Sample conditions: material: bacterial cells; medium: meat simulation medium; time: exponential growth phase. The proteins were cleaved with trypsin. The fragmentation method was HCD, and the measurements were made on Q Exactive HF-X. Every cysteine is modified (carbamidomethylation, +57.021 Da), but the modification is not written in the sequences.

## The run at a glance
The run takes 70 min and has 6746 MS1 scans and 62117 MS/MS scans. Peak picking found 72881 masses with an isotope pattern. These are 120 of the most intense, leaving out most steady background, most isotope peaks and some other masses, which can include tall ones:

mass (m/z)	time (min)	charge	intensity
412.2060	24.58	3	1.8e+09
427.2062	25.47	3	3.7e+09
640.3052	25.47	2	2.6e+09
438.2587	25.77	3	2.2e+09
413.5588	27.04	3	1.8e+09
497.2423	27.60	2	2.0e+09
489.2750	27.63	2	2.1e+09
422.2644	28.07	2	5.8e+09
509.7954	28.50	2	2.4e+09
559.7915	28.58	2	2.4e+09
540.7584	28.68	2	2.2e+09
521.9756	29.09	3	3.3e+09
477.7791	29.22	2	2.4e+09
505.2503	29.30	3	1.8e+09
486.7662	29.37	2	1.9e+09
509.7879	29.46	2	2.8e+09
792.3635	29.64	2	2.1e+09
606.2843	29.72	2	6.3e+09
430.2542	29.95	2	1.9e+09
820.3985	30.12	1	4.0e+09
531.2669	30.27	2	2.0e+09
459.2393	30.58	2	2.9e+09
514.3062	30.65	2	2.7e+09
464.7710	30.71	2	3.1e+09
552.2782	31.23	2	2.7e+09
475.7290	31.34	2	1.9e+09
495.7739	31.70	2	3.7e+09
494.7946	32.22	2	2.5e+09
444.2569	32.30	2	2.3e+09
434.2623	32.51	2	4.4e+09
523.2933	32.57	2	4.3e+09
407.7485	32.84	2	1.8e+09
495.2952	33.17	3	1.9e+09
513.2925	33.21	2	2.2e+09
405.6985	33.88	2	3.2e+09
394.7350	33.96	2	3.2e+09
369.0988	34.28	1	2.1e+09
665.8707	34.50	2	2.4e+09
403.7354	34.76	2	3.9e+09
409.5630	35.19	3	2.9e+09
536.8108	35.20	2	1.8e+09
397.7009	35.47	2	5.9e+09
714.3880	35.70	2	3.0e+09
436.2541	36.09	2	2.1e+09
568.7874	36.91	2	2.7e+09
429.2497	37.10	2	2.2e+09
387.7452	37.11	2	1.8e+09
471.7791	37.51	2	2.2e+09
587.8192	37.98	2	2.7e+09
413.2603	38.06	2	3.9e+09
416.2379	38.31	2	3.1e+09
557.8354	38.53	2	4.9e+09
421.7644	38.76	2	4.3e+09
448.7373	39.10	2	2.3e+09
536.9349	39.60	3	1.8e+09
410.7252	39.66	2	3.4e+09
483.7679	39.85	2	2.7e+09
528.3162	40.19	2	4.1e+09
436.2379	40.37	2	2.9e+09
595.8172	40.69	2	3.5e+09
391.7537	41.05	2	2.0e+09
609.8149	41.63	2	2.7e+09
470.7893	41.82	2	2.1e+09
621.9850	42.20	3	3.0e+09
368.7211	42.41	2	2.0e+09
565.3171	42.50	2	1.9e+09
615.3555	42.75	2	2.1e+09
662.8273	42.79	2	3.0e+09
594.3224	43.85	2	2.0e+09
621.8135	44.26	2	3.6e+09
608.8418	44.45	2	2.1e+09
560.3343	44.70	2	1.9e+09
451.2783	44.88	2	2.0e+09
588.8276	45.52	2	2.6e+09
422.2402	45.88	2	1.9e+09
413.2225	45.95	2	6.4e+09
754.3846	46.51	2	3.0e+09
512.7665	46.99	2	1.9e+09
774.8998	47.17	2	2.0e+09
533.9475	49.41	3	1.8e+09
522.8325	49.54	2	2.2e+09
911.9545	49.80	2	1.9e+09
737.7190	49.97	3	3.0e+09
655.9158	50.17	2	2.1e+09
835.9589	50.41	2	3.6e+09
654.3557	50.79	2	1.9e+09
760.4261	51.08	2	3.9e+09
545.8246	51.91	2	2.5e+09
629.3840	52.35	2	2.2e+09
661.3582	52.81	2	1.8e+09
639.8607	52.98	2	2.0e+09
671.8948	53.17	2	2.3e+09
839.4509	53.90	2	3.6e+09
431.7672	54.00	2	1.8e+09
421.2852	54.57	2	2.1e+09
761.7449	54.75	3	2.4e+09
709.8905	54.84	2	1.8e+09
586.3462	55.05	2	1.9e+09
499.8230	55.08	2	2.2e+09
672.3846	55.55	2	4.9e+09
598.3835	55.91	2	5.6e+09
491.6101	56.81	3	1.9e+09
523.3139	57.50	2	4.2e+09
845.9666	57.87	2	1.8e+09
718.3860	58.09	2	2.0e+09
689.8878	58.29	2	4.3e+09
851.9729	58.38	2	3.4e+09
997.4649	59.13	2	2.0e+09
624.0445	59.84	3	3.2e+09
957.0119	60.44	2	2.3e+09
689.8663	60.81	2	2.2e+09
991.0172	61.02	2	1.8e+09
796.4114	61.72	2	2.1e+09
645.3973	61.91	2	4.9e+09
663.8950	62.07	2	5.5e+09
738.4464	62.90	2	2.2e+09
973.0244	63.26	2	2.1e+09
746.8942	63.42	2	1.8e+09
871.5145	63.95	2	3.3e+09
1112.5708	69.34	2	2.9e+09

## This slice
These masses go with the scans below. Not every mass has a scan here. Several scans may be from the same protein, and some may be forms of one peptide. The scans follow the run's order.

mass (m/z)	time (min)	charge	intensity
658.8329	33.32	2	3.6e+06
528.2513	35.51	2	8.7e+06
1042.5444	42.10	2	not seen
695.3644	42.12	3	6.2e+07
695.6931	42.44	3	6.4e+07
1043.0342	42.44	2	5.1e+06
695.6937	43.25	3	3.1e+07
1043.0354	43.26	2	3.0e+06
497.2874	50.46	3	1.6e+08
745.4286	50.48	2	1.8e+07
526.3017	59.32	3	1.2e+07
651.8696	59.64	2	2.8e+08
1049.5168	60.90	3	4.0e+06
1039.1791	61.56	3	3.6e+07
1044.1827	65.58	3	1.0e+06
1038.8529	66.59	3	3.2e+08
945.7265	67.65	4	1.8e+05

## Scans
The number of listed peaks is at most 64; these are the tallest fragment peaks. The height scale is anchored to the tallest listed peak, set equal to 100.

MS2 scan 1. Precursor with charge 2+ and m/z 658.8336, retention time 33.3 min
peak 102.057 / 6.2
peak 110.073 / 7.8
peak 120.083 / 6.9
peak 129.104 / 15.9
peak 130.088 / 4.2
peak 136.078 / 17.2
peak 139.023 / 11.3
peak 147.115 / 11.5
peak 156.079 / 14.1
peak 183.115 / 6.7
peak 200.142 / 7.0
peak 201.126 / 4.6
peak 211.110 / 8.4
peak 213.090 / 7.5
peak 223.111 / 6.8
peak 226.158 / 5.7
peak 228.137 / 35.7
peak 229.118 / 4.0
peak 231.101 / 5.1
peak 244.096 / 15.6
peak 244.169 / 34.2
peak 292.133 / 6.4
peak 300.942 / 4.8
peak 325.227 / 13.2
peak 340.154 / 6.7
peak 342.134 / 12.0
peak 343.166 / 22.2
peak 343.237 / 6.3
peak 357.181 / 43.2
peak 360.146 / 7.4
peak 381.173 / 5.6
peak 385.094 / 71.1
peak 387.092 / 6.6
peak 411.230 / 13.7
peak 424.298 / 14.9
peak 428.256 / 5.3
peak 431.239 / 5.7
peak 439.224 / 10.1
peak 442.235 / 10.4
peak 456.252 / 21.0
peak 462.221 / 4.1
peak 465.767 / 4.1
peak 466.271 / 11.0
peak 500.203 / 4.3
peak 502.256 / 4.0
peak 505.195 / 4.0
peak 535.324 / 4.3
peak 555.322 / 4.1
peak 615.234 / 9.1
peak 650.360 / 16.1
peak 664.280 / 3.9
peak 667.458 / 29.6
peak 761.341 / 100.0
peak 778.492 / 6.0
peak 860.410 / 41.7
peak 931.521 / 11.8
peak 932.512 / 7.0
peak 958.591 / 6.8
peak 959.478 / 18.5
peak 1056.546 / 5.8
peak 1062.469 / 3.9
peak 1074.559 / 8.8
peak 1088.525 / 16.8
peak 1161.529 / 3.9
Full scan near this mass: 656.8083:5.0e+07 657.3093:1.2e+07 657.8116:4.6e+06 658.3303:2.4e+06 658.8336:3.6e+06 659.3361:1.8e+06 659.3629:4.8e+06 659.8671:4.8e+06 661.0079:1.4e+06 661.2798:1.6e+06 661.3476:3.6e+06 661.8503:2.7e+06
Leading candidate: INEVVPSDEADK picked at isotope +1
Conf.: 0.99
Also possible: none close
Peak annotations:
102.057 Imm-E
129.104 y(1)-H2O
130.088 y(1)-NH3
147.115 y(1)
200.142 a(2)
211.110 b(2)-NH3
228.137 b(2)
244.096 NE internal
340.154 b(3)-NH3
343.166 NEV internal
357.181 b(3)
381.173 y(7)++
428.256 a(4)
439.224 b(4)-NH3
442.235 NEVV internal
456.252 b(4)
462.221 y(4)
500.203 PSDEA internal
555.322 b(5)
615.234 PSDEAD internal
664.280 y(6)
761.341 y(7)
860.410 y(8)
959.478 y(9)
1088.525 y(10)

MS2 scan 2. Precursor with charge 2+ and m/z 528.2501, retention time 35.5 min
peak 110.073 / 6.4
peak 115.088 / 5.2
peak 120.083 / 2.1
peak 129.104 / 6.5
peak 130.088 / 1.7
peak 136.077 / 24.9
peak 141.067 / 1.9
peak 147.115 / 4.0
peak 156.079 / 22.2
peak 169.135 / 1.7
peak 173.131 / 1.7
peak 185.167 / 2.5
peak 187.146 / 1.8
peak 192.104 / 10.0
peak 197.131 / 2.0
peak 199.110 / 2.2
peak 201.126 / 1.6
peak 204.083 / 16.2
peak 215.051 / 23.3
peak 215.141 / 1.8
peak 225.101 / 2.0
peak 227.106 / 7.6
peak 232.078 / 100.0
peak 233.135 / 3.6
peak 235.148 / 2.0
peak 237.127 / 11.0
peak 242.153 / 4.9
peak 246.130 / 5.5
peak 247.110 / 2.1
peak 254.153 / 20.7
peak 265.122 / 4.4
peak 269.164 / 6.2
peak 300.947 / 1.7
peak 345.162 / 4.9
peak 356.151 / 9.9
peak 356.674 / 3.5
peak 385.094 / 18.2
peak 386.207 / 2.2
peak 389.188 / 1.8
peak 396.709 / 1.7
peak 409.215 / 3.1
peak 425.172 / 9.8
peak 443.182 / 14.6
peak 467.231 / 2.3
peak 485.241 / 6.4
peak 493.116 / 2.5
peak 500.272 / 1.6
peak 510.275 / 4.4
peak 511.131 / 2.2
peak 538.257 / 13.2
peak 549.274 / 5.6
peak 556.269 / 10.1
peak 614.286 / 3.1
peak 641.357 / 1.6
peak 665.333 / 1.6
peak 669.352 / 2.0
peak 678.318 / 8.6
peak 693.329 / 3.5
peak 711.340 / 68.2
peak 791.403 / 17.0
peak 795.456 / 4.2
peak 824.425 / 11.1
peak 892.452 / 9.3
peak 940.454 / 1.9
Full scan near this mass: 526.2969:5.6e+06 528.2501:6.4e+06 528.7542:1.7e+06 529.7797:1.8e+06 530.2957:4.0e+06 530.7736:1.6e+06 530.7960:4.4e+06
Leading candidate: ACIPEESIH
Conf.: 0.99
Also possible: none close
Peak annotations:
110.073 Imm-H
156.079 y(1)
173.131 SI-CO internal
199.110 PE-CO internal
201.126 SI internal
204.083 a(2)
227.106 PE internal
232.078 b(2)
269.164 y(2)
345.162 b(3)
356.151 PEE internal
443.182 PEES internal
467.231 y(4)-H2O
485.241 y(4)
556.269 PEESI internal
614.286 y(5)
693.329 y(6)-H2O
711.340 y(6)
824.425 y(7)

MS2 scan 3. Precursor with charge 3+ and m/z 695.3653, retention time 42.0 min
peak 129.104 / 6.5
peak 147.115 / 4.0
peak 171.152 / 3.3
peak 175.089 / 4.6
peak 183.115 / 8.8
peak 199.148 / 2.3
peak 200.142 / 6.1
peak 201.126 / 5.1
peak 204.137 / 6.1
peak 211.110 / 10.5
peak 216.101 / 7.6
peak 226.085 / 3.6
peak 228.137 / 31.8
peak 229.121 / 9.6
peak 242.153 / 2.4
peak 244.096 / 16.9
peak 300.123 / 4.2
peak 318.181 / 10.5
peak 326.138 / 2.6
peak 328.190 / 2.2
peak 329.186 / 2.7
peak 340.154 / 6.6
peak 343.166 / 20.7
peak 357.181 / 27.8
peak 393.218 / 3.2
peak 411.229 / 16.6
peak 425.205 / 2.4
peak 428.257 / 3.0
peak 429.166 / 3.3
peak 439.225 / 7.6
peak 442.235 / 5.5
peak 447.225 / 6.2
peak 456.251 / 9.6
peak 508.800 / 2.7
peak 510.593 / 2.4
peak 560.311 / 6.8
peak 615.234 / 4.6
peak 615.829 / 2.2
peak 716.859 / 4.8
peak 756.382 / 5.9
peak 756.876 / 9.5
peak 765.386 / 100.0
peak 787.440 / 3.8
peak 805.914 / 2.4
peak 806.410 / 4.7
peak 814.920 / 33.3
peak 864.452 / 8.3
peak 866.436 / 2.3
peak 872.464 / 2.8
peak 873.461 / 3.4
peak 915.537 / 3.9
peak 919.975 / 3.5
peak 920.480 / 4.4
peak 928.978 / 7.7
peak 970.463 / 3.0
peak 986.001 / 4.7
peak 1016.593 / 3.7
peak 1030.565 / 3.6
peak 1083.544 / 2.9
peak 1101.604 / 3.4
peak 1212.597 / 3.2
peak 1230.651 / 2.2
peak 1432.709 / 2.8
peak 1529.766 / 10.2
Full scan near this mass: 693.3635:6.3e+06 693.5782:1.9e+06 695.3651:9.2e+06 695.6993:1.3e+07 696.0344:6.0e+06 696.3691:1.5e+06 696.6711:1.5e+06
Leading candidate: INEVVPSDEADKNILENGK
Conf.: 0.99
Also possible: none close
Peak annotations:
129.104 y(1)-H2O
147.115 y(1)
171.152 VV-CO internal
199.148 VV internal
200.142 a(2)
201.126 EV-CO internal
204.137 y(2)
211.110 b(2)-NH3
216.101 NE-CO internal
226.085 NE-H2O internal
228.137 b(2)
229.121 EV internal
244.096 NE internal
300.123 PSD internal
318.181 y(3)
328.190 EVV internal
329.186 a(3)
340.154 b(3)-NH3
343.166 NEV internal
357.181 b(3)
428.257 a(4)
429.166 PSDE internal
439.225 b(4)-NH3
442.235 NEVV internal
447.225 y(4)
456.251 b(4)
560.311 y(5)
615.234 PSDEAD internal
615.829 y(11)++
716.859 y(13)++
756.382 y(14)-H2O++
756.876 y(14)-NH3++
765.386 y(14)++
787.440 y(7)
805.914 y(15)-H2O++
806.410 y(15)-NH3++
814.920 y(15)++
864.452 y(16)++
915.537 y(8)
919.975 y(17)-H2O++
920.480 y(17)-H2O++ M+1
928.978 y(17)++
986.001 y(18)++
1030.565 y(9)
1101.604 y(10)
1230.651 y(11)
1432.709 y(13)
1529.766 y(14)

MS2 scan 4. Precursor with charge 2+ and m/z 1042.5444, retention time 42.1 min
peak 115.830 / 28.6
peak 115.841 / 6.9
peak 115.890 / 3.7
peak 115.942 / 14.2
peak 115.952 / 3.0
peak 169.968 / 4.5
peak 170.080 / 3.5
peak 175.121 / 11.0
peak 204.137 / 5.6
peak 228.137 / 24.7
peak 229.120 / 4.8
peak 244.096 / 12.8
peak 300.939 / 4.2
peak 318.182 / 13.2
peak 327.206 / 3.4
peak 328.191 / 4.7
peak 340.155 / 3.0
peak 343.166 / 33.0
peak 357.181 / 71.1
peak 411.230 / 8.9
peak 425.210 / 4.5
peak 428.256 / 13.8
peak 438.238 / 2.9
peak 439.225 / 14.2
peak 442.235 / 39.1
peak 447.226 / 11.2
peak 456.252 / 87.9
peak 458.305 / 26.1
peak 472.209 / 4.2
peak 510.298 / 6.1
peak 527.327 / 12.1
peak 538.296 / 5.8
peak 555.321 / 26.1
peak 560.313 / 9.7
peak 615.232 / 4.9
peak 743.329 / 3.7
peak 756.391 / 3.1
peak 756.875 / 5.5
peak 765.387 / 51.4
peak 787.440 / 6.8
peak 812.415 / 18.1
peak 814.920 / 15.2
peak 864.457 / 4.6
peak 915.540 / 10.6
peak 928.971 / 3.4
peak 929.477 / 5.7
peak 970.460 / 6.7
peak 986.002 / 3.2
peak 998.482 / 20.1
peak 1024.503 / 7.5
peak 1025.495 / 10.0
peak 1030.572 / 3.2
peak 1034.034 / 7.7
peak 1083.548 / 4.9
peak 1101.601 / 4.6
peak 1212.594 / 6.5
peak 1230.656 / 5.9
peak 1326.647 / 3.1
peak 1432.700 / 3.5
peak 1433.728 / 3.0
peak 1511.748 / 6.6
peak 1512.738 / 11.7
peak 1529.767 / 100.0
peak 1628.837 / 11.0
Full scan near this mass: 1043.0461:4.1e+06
Same neutral mass as scan 3, in a different charge state and at about the same time. The peaks in common include scan 3's y(11), y(13), y(14), y(14)++, y(15)++, y(16)++, y(17)++ and y(18)++.
Leading candidate: INEVVPSDEADKNILENGK
Conf.: 0.99
Also possible: none close
Peak annotations:
204.137 y(2)
228.137 b(2)
229.120 EV internal
244.096 NE internal
318.182 y(3)
328.191 EVV internal
340.155 b(3)-NH3
343.166 NEV internal
357.181 b(3)
428.256 a(4)
438.238 b(4)-H2O
439.225 b(4)-NH3
442.235 NEVV internal
447.226 y(4)
456.252 b(4)
527.327 a(5)
538.296 b(5)-NH3
555.321 b(5)
560.313 y(5)
615.232 PSDEAD internal
756.875 y(14)-NH3++
765.387 y(14)++
787.440 y(7)
814.920 y(15)++
864.457 y(16)++
915.540 y(8)
928.971 y(17)++
929.477 y(17)++ M+1
986.002 y(18)++
1030.572 y(9)
1034.034 parent-NH3++
1101.601 y(10)
1230.656 y(11)
1432.700 y(13)
1511.748 y(14)-H2O
1512.738 y(14)-NH3
1529.767 y(14)
1628.837 y(15)

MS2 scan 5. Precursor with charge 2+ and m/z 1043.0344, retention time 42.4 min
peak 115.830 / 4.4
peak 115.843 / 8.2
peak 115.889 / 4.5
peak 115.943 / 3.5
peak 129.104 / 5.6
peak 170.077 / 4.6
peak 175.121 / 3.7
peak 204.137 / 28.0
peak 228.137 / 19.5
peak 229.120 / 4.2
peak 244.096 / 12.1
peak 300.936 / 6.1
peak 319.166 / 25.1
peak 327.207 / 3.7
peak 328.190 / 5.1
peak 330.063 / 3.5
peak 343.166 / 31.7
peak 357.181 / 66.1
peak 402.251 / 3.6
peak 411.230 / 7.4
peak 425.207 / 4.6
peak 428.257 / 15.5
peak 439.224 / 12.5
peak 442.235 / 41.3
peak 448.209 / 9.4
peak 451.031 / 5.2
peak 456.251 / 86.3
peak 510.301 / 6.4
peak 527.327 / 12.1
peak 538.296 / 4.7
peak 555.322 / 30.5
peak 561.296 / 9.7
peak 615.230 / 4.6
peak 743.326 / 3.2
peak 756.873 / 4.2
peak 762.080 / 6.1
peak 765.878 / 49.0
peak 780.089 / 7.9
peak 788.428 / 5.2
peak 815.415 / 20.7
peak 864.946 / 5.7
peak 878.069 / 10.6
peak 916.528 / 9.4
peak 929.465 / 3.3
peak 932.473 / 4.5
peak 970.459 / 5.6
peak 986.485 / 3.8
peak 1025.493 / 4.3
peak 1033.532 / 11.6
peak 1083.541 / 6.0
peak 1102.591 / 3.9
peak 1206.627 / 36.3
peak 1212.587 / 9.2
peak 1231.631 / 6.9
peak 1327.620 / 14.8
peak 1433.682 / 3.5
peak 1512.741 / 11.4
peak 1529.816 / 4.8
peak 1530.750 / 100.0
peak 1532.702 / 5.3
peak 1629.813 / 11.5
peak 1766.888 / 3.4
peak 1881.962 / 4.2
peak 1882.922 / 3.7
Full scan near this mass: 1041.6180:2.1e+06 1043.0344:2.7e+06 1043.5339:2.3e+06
Relative to scan 4, the neutral mass is about 0.98 Da heavier. Shared peaks include that scan's b(2), b(3), b(4), b(5) and y(2). Moved by the same mass: that scan's y(3) to 319.166, y(4) to 448.209, y(5) to 561.296, y(7) to 788.428, y(8) to 916.528.
Leading candidate: INEVVPSDEADKNILEN(deam)GK
Conf.: 0.99
Also possible: none close
Peak annotations:
129.104 y(1)-H2O
204.137 y(2)
228.137 b(2)
229.120 EV internal
244.096 NE internal
319.166 y(3)
328.190 EVV internal
343.166 NEV internal
357.181 b(3)
428.257 a(4)
439.224 b(4)-NH3
442.235 NEVV internal
448.209 y(4)
456.251 b(4)
527.327 a(5)
538.296 b(5)-NH3
555.322 b(5)
561.296 y(5)
615.230 PSDEAD internal
756.873 y(14)-H2O++
765.878 y(14)++
788.428 y(7)
815.415 y(15)++
864.946 y(16)++
916.528 y(8)
929.465 y(17)++
932.473 b(17)-H2O++
986.485 y(18)++
1102.591 y(10)
1231.631 y(11)
1433.682 y(13)
1512.741 y(14)-H2O
1530.750 y(14)
1629.813 y(15)
1766.888 b(16)

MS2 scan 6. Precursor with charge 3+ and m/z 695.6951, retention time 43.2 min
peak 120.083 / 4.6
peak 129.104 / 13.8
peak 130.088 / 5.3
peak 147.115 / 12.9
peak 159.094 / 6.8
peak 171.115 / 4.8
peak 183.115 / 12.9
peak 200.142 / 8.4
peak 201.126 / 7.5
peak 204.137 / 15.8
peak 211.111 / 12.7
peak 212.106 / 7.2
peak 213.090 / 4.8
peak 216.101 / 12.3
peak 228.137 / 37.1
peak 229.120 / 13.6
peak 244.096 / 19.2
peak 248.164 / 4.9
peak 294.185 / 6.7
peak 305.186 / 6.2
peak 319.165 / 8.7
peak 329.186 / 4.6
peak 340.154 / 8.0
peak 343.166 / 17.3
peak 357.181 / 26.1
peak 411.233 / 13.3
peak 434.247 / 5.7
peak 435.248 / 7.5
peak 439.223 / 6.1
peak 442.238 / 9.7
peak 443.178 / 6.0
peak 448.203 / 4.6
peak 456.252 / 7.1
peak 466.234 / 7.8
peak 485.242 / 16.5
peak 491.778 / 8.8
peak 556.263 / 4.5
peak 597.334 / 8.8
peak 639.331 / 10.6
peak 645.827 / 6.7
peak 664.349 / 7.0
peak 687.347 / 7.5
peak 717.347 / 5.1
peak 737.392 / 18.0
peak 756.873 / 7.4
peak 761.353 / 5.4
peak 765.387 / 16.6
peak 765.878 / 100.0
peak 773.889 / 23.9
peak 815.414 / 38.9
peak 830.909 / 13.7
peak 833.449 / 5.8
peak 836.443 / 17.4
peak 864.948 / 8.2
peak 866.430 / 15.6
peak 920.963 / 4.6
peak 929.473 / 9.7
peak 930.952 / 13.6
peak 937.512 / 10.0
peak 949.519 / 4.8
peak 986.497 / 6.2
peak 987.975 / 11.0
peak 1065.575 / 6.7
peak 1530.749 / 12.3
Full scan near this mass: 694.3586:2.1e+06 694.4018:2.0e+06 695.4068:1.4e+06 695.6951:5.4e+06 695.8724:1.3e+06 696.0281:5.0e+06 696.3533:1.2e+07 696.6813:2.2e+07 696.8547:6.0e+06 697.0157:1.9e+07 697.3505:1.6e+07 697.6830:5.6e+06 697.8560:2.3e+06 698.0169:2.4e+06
Same neutral mass as scan 5, in a different charge state. Shared peaks include scan 5's y(2), y(3), y(14), y(14)++, y(15)++, y(16)++, y(17)++ and y(18)++.
Leading candidate: INEVVPSDEADKNILEN(deam)GK
Conf.: 0.99
Also possible: none close
Peak annotations:
129.104 y(1)-H2O
130.088 y(1)-NH3
147.115 y(1)
200.142 a(2)
201.126 EV-CO internal
204.137 y(2)
211.111 b(2)-NH3
216.101 NE-CO internal
228.137 b(2)
229.120 EV internal
244.096 NE internal
319.165 y(3)
329.186 a(3)
340.154 b(3)-NH3
343.166 NEV internal
357.181 b(3)
439.223 b(4)-NH3
442.238 NEVV internal
456.252 b(4)
717.347 y(13)++
756.873 y(14)-H2O++
765.878 y(14)++
815.414 y(15)++
864.948 y(16)++
920.963 y(17)-NH3++
929.473 y(17)++
986.497 y(18)++
1530.749 y(14)

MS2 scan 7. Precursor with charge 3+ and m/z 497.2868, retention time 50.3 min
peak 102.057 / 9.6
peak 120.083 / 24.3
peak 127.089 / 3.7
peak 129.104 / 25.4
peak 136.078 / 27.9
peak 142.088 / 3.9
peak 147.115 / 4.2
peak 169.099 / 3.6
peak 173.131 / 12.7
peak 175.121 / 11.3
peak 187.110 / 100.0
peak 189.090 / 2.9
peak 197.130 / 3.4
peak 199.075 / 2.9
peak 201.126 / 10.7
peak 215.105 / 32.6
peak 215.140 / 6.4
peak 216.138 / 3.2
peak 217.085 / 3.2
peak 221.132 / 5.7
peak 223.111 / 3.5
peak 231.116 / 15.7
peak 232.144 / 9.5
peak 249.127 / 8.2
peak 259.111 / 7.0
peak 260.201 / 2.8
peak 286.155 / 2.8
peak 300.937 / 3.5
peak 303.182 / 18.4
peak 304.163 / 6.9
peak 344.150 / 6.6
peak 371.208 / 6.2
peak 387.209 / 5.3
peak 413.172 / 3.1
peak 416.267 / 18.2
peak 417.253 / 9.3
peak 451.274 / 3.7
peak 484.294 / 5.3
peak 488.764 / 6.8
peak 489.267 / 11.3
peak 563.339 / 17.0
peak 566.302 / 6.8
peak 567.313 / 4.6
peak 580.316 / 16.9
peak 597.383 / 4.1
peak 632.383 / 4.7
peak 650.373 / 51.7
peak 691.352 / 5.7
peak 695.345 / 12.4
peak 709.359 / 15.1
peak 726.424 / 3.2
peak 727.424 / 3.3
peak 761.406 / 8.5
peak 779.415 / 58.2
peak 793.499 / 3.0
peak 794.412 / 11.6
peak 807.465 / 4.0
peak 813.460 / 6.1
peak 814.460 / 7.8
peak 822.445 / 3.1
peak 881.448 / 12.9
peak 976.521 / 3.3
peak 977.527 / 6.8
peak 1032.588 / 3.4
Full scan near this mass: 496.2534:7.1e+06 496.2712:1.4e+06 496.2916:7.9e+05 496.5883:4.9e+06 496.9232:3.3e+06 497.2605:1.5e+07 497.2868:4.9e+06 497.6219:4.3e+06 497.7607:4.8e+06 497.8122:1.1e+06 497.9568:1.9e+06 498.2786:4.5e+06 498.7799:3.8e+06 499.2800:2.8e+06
Leading candidate: ELSKPLIEYIER
Conf.: 0.98
Also possible: none close
Peak annotations:
102.057 a(1)
136.078 Imm-Y
175.121 y(1)
215.140 a(2)
286.155 y(2)-H2O
304.163 y(2)
417.253 y(3)
580.316 y(4)
691.352 y(5)-H2O
709.359 y(5)
822.445 y(6)
1032.588 y(8)

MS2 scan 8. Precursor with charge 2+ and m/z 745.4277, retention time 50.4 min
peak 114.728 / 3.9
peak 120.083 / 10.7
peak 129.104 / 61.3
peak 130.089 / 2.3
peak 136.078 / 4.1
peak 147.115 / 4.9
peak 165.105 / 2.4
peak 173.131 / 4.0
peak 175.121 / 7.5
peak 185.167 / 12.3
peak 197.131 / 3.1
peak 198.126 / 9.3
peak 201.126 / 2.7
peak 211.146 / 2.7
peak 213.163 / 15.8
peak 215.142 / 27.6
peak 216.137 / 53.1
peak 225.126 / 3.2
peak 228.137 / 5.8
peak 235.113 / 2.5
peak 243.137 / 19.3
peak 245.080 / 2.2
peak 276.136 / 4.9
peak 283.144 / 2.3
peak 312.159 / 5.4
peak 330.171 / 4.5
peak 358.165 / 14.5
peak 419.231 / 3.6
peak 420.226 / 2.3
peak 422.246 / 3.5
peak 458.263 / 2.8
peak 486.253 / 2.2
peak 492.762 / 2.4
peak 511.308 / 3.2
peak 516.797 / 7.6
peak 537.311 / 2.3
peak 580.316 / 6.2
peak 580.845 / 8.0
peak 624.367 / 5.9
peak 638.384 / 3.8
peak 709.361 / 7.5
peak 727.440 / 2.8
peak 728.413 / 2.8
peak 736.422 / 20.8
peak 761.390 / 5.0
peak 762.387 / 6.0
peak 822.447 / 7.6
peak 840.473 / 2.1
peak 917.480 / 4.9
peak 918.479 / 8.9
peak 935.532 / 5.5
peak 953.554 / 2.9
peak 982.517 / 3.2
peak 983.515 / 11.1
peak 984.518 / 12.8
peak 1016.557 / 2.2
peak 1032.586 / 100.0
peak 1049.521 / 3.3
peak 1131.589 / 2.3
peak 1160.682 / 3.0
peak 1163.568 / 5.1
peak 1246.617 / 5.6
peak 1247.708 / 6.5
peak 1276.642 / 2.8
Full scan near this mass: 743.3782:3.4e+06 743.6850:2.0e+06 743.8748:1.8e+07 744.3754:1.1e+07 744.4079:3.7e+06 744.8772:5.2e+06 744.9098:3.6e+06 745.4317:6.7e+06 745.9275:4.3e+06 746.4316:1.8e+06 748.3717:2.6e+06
Same neutral mass as scan 7, at another charge and at about the same time. Shared peaks include scan 7's y(1), y(4), y(5), y(6) and y(8).
Leading candidate: ELSKPLIEYIER
Conf.: 0.99
Also possible: none close
Peak annotations:
136.078 Imm-Y
173.131 LS-CO internal
175.121 y(1)
198.126 SK-H2O internal
201.126 LS internal
211.146 PL internal
215.142 a(2)
216.137 SK internal
225.126 b(2)-H2O
243.137 b(2)
312.159 b(3)-H2O
330.171 b(3)
458.263 b(4)
516.797 y(8)++
537.311 b(5)-H2O
580.316 y(4)
580.845 y(9)++
624.367 y(10)++
709.361 y(5)
736.422 parent-H2O++
822.447 y(6)
935.532 y(7)
1032.586 y(8)
1160.682 y(9)
1247.708 y(10)

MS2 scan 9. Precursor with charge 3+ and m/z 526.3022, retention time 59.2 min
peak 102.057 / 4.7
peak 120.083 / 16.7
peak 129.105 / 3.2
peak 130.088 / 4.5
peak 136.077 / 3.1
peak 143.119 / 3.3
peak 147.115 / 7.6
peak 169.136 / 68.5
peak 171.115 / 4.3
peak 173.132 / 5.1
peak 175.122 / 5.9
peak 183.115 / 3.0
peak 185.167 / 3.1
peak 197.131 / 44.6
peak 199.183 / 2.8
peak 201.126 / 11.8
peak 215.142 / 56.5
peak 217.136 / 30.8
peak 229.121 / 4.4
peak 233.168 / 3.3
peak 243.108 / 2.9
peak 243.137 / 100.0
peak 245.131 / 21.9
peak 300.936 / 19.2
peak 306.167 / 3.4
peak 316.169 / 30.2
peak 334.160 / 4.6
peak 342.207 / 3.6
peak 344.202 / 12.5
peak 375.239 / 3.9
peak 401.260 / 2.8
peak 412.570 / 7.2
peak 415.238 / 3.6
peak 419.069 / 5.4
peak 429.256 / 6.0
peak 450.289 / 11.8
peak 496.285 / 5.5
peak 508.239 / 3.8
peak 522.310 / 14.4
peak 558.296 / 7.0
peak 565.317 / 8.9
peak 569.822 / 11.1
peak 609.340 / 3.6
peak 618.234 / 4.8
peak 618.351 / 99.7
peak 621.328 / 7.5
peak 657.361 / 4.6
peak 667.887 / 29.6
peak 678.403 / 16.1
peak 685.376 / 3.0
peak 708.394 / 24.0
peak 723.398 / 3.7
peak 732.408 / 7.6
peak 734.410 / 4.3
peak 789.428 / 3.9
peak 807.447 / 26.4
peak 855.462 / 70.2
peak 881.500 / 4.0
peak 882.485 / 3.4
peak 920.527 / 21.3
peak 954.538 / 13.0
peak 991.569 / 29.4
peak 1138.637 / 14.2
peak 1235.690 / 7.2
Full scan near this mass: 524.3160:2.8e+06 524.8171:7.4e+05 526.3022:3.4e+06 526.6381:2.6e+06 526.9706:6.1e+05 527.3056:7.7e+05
Leading candidate: IEVPFALELDRFK
Conf.: 0.99
Also possible: none close
Peak annotations:
102.057 Imm-E
120.083 Imm-F
129.105 y(1)-H2O
130.088 y(1)-NH3
147.115 y(1)
169.136 VP-CO internal
197.131 VP internal
201.126 EV-CO internal
215.142 a(2)
217.136 y(3)-NH3++
229.121 EV internal
243.137 b(2)
245.131 PF internal
316.169 PFA internal
342.207 b(3)
344.202 VPF internal
412.570 y(10)+++
415.238 VPFA internal
429.256 PFAL internal
450.289 y(3)
496.285 y(8)++
558.296 PFALE internal
565.317 y(4)
569.822 y(9)++
609.340 y(10)-H2O++
618.351 y(10)++
667.887 y(11)++
678.403 y(5)
723.398 y(12)-H2O++
732.408 y(12)++
789.428 y(6)-H2O
807.447 y(6)
920.527 y(7)
991.569 y(8)
1138.637 y(9)
1235.690 y(10)

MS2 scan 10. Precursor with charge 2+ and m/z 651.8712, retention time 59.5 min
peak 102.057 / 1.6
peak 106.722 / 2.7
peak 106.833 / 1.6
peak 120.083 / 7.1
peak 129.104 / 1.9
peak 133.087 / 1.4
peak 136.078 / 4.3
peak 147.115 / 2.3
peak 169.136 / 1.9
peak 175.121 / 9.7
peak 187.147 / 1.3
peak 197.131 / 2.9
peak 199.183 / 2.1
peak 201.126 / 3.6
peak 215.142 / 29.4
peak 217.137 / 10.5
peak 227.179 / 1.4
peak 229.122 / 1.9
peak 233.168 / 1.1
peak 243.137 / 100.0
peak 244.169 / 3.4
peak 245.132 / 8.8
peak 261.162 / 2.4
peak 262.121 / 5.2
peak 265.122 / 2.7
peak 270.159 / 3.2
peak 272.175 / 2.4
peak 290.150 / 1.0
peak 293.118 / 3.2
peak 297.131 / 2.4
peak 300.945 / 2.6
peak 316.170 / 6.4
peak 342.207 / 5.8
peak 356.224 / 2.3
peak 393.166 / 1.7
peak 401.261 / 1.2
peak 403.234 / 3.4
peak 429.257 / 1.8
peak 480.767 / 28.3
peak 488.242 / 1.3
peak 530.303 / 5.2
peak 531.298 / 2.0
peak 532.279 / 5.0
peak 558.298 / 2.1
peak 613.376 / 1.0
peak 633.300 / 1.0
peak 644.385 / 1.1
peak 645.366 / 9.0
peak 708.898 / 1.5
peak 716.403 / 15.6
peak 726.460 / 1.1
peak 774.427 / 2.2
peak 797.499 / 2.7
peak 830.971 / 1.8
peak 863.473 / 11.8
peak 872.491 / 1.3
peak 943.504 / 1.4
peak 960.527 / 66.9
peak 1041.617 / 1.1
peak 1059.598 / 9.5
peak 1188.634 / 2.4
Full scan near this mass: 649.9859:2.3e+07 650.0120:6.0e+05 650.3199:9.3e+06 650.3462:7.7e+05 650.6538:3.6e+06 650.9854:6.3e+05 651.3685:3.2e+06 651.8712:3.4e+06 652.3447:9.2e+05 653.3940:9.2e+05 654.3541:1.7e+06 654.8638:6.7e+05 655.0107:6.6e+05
Leading candidate: IEVPFALELDR picked at isotope +1
Conf.: 0.99
Also possible: none close
Peak annotations:
102.057 Imm-E
120.083 Imm-F
169.136 VP-CO internal
175.121 y(1)
197.131 VP internal
201.126 EV-CO internal
215.142 a(2)
217.137 PF-CO internal
229.122 EV internal
243.137 b(2)
245.132 PF internal
290.150 y(2)
316.170 PFA internal
342.207 b(3)
356.224 LEL internal
403.234 y(3)
429.257 PFAL internal
480.767 y(8)++
530.303 y(9)++
532.279 y(4)
558.298 PFALE internal
645.366 y(5)
716.403 y(6)
863.473 y(7)
943.504 y(8)-NH3
960.527 y(8)
1059.598 y(9)
1188.634 y(10)

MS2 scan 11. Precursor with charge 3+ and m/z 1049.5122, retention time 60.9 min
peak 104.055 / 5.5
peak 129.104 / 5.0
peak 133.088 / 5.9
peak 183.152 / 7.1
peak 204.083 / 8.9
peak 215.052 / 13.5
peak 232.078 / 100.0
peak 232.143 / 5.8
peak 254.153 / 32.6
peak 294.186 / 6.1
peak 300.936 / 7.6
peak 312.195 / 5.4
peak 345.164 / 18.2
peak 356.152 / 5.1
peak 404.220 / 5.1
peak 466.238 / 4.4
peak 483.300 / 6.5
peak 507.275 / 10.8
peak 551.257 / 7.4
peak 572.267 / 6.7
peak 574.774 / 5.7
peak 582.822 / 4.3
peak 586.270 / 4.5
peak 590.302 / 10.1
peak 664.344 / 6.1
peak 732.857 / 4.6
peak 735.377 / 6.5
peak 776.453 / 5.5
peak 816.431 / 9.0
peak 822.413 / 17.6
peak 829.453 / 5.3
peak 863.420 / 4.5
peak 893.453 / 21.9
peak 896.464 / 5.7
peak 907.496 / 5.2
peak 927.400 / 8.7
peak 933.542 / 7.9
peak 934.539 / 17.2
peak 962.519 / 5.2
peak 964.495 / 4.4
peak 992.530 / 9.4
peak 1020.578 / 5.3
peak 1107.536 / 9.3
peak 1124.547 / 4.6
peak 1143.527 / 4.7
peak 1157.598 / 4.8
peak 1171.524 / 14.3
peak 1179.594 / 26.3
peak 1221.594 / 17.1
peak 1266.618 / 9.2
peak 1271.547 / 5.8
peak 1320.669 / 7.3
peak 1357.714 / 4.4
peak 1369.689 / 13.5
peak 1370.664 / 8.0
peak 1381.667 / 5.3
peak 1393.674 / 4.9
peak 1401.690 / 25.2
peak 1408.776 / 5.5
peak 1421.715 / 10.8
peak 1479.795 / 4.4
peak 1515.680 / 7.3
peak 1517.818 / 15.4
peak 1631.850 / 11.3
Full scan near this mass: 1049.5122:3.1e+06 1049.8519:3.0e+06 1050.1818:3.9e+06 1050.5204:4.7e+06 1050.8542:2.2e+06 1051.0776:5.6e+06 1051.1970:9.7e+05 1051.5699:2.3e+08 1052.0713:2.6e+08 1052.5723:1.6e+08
Leading candidate: ACIPEESIHSM(ox)PFPITVNDVASAIM(ox)AADK
Conf.: 0.99
Also possible: none close
Peak annotations:
104.055 Imm-M
129.104 y(1)-H2O
204.083 a(2)
232.078 b(2)
294.186 PIT-H2O internal
312.195 PIT internal
345.164 b(3)
356.152 PEE internal
404.220 y(4)
551.257 y(5)
664.344 y(6)
735.377 y(7)
816.431 y(16)++
822.413 y(8)
829.453 y(9)-CH4SO
863.420 b(15)++
893.453 y(9)
992.530 y(10)
1157.598 y(12)-CH4SO
1221.594 y(12)
1271.547 b(11)
1320.669 y(13)
1357.714 y(14)-CH4SO
1369.689 y(26)-CH4SO++
1401.690 y(26)++
1421.715 y(14)
1515.680 b(13)
1631.850 y(16)
Apparently also in the isolation window: ALAAGGHVVMLGSMLAGTDESPGEFEIFQGR (3+), giving y(2) 232.143, y(4) 507.275, b(9) 776.453, b(10) 907.496, b(11) 1020.578, y(10) 1179.594, b(16) 1479.795

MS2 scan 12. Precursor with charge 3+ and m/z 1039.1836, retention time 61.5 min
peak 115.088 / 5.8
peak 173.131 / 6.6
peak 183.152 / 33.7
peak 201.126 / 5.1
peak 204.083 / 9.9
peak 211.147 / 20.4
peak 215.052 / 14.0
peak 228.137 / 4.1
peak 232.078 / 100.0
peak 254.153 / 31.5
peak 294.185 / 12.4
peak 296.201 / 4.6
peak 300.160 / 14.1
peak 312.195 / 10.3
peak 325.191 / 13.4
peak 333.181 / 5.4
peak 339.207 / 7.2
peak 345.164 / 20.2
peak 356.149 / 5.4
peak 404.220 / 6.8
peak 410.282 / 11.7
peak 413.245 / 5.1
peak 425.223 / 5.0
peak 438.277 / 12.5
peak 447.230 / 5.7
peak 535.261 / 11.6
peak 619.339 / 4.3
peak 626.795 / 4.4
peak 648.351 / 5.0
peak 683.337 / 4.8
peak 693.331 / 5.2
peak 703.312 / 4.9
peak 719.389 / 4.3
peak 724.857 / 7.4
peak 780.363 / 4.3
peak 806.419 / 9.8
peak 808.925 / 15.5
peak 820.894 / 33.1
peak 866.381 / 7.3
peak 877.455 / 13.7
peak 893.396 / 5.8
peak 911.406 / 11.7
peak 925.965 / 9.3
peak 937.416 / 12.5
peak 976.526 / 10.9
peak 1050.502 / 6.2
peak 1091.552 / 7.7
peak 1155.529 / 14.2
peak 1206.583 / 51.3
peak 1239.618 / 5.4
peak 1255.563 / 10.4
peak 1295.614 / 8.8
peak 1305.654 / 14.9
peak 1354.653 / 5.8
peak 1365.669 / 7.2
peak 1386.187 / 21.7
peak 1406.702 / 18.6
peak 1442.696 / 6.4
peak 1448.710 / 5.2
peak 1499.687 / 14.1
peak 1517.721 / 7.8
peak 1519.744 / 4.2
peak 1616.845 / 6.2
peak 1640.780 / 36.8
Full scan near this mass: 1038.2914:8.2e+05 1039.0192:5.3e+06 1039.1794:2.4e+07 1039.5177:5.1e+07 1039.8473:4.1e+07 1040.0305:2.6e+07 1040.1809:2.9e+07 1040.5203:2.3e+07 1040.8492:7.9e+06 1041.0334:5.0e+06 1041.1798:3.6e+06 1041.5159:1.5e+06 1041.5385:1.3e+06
Against scan 11, the neutral mass is about 30.99 Da lighter. Recurring here: scan 11's b(2), b(3) and y(4). Moved by the same mass, divided by the ion's charge: scan 11's y(26)++ to 1386.187.
Leading candidate: ACIPEESIHSMPFPITVN(deam)DVASAIMAADK
Conf.: 0.99
Also possible: none close
Peak annotations:
173.131 SI-CO internal
183.152 IP-CO internal
201.126 SI internal
204.083 a(2)
211.147 IP internal
232.078 b(2)
294.185 PIT-H2O internal
312.195 PIT internal
333.181 y(3)
345.164 b(3)
356.149 PEE internal
404.220 y(4)
425.223 SIHS internal
535.261 y(5)
648.351 y(6)
693.331 PEESIH internal
719.389 y(7)
806.419 y(8)
808.925 y(16)++
877.455 y(9)
976.526 y(10)
1091.552 y(11)
1206.583 y(12)
1255.563 b(11)
1305.654 y(13)
1386.187 y(26)++
1406.702 y(14)
1499.687 b(13)
1616.845 y(16)

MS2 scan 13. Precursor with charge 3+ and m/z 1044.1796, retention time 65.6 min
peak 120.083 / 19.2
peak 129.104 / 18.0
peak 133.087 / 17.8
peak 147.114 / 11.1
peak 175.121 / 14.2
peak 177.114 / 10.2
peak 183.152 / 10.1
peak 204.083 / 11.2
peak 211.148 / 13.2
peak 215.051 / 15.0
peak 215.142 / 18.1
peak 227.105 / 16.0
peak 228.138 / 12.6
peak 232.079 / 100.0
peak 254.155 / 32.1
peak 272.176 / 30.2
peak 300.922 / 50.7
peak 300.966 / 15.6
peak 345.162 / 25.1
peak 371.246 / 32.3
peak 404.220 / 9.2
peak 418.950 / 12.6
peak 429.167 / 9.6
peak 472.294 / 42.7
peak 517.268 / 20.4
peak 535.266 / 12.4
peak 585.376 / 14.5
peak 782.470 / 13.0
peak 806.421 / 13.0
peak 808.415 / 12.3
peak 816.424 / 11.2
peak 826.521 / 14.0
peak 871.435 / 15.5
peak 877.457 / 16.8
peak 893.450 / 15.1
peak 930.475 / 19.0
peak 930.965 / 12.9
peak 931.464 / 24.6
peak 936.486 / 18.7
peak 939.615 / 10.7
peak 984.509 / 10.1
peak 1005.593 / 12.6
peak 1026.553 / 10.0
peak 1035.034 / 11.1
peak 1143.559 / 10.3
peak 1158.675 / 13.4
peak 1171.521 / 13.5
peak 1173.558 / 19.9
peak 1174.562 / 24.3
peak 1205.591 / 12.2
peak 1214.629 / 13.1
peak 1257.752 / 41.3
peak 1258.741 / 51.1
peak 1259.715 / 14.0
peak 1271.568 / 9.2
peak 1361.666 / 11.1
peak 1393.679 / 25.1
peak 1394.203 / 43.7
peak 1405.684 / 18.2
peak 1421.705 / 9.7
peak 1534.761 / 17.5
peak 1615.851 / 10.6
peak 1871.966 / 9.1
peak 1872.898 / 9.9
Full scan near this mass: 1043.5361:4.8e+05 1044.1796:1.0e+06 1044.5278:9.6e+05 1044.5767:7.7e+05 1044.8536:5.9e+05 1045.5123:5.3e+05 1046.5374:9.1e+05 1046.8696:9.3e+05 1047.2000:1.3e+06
Relative to scan 11, the neutral mass is about 16.00 Da lighter. Shared peaks include scan 11's b(2), b(3), b(11) and y(4). Moved by the same mass: that scan's y(5) to 535.266, y(8) to 806.421, y(9) to 877.457, y(12) to 1205.591, y(16) to 1615.851.
Leading candidate: ACIPEESIHSM(ox)PFPITVNDVASAIMAADK
Conf.: 0.90
Also possible: none close
Peak annotations:
120.083 Imm-F
129.104 y(1)-H2O
147.114 y(1)
204.083 a(2)
232.079 b(2)
345.162 b(3)
404.220 y(4)
535.266 y(5)
806.421 y(8)
808.415 y(16)++
877.457 y(9)
930.475 y(18)++
1205.591 y(12)
1271.568 b(11)
1393.679 y(26)++
1405.684 y(14)
1615.851 y(16)
Apparently also in the isolation window: FTSPVRPFILVPSEDNQNFIQLITPVR (3+), giving y(1) 175.121, y(3) 371.246, y(4) 472.294, y(5) 585.376, y(7) 826.521, b(10) 1158.675, b(11) 1257.752

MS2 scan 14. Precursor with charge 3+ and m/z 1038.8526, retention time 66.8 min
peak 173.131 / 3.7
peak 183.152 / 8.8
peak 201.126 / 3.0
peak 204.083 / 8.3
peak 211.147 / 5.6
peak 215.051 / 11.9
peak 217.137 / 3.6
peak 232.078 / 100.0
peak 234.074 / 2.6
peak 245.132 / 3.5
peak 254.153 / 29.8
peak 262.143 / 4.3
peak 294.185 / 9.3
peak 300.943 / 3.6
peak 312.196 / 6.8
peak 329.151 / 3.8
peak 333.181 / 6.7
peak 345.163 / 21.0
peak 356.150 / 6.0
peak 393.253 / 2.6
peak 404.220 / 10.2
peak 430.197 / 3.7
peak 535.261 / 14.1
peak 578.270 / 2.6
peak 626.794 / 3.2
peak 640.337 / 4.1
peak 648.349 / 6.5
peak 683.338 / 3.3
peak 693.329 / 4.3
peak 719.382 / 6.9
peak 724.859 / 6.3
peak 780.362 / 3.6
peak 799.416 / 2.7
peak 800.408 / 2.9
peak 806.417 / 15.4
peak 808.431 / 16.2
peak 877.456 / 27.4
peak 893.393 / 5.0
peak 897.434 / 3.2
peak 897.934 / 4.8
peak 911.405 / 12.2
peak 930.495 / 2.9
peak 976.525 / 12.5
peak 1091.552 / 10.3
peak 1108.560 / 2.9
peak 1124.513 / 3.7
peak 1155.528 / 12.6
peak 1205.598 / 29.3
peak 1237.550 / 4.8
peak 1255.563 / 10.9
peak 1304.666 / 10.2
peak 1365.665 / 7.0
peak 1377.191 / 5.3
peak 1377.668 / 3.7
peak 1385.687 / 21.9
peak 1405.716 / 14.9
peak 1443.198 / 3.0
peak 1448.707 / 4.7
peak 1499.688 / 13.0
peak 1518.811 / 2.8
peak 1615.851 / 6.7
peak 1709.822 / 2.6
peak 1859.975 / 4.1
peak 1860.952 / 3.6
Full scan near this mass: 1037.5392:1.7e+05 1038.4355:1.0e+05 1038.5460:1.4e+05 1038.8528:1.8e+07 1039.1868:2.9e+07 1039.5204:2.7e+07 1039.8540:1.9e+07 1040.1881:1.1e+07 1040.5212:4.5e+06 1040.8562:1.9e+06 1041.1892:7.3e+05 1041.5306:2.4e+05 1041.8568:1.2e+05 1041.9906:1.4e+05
Compared with scan 12, the neutral mass is about 0.99 Da lighter. Shared peaks include scan 12's y(4), y(5), y(6), y(7), y(8), y(9), y(10) and y(11). Shifted by that mass, divided by the ion's charge: that scan's y(12) to 1205.598, y(13) to 1304.666, y(14) to 1405.716, y(16) to 1615.851, y(16)++ to 808.431.
Leading candidate: ACIPEESIHSMPFPITVNDVASAIMAADK
Conf.: 0.99
Also possible: none close
Peak annotations:
173.131 SI-CO internal
183.152 IP-CO internal
201.126 SI internal
204.083 a(2)
211.147 IP internal
217.137 PF-CO internal
232.078 b(2)
245.132 PF internal
262.143 y(2)
294.185 PIT-H2O internal
312.196 PIT internal
329.151 VND internal
333.181 y(3)
345.163 b(3)
356.150 PEE internal
404.220 y(4)
430.197 TVND internal
535.261 y(5)
640.337 PITVND internal
648.349 y(6)
693.329 PEESIH internal
719.382 y(7)
806.417 y(8)
808.431 y(16)++
877.456 y(9)
930.495 y(18)++
976.525 y(10)
1091.552 y(11)
1124.513 b(10)
1205.598 y(12)
1237.550 b(11)-H2O
1255.563 b(11)
1304.666 y(13)
1377.191 y(26)-NH3++
1385.687 y(26)++
1405.716 y(14)
1499.688 b(13)
1518.811 y(15)
1615.851 y(16)
1709.822 b(15)
1859.975 y(18)

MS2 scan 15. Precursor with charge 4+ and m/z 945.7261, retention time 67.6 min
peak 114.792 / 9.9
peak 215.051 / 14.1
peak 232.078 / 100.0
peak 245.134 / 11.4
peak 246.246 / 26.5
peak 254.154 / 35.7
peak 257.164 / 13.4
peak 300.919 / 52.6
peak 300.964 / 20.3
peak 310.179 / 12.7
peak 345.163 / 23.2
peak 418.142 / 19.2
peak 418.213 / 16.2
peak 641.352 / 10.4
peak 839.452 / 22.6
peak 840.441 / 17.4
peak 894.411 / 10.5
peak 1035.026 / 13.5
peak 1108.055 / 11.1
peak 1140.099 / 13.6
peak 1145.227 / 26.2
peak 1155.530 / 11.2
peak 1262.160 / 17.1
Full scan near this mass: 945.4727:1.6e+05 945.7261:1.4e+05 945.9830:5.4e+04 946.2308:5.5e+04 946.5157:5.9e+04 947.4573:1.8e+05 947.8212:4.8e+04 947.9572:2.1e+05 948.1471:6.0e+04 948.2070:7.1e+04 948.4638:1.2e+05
Leading candidate: ACIPEESIHSMPFPITVNDVASAIMAADKIGSDYK picked at isotope +2
Conf.: 0.60
Also possible: none close
Peak annotations:
232.078 b(2)
245.134 IM internal
310.179 y(2)
345.163 b(3)
1035.026 y(20)++
1140.099 y(22)++
1262.160 y(24)++

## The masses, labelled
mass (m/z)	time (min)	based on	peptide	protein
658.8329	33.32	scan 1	INEVVPSDEADK picked at isotope +1	DUF1149 domain-containing protein (A0A5F0N635)
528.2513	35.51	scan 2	ACIPEESIH	gldA
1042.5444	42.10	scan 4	INEVVPSDEADKNILENGK	DUF1149 domain-containing protein (A0A5F0N635)
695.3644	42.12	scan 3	INEVVPSDEADKNILENGK	DUF1149 domain-containing protein (A0A5F0N635)
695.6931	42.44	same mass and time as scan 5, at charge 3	INEVVPSDEADKNILEN(deam)GK	DUF1149 domain-containing protein (A0A5F0N635)
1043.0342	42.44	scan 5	INEVVPSDEADKNILEN(deam)GK	DUF1149 domain-containing protein (A0A5F0N635)
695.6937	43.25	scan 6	INEVVPSDEADKNILEN(deam)GK	DUF1149 domain-containing protein (A0A5F0N635)
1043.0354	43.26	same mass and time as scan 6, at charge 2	INEVVPSDEADKNILEN(deam)GK	DUF1149 domain-containing protein (A0A5F0N635)
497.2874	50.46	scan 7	ELSKPLIEYIER	DUF1149 domain-containing protein (A0A5F0N635)
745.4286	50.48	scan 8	ELSKPLIEYIER	DUF1149 domain-containing protein (A0A5F0N635)
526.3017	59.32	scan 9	IEVPFALELDRFK	DUF1149 domain-containing protein (A0A5F0N635)
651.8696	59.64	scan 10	IEVPFALELDR picked at isotope +1	DUF1149 domain-containing protein (A0A5F0N635)
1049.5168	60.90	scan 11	ACIPEESIHSM(ox)PFPITVNDVASAIM(ox)AADK	gldA
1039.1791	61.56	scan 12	ACIPEESIHSMPFPITVN(deam)DVASAIMAADK	gldA
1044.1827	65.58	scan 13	ACIPEESIHSM(ox)PFPITVNDVASAIMAADK	gldA
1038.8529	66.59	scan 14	ACIPEESIHSMPFPITVNDVASAIMAADK	gldA
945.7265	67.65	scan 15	ACIPEESIHSMPFPITVNDVASAIMAADKIGSDYK picked at isotope +2 (uncertain)	gldA, if the peptide is right

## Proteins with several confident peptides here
- Scans 1, 3, 4, 5, 6, 7, 8, 9 and 10: 5 peptides of DUF1149 domain-containing protein (CKN69_00755, A0A5F0N635). These scans cover residues 32-50, 54-66 and 94-105 of its 127 residues.
- Scans 2, 11, 12, 13 and 14: 2 peptides of Glycerol dehydrogenase (gldA, A0A2R8A444). These scans cover residues 339-367 of its 376 residues. Scan 15 may belong here too.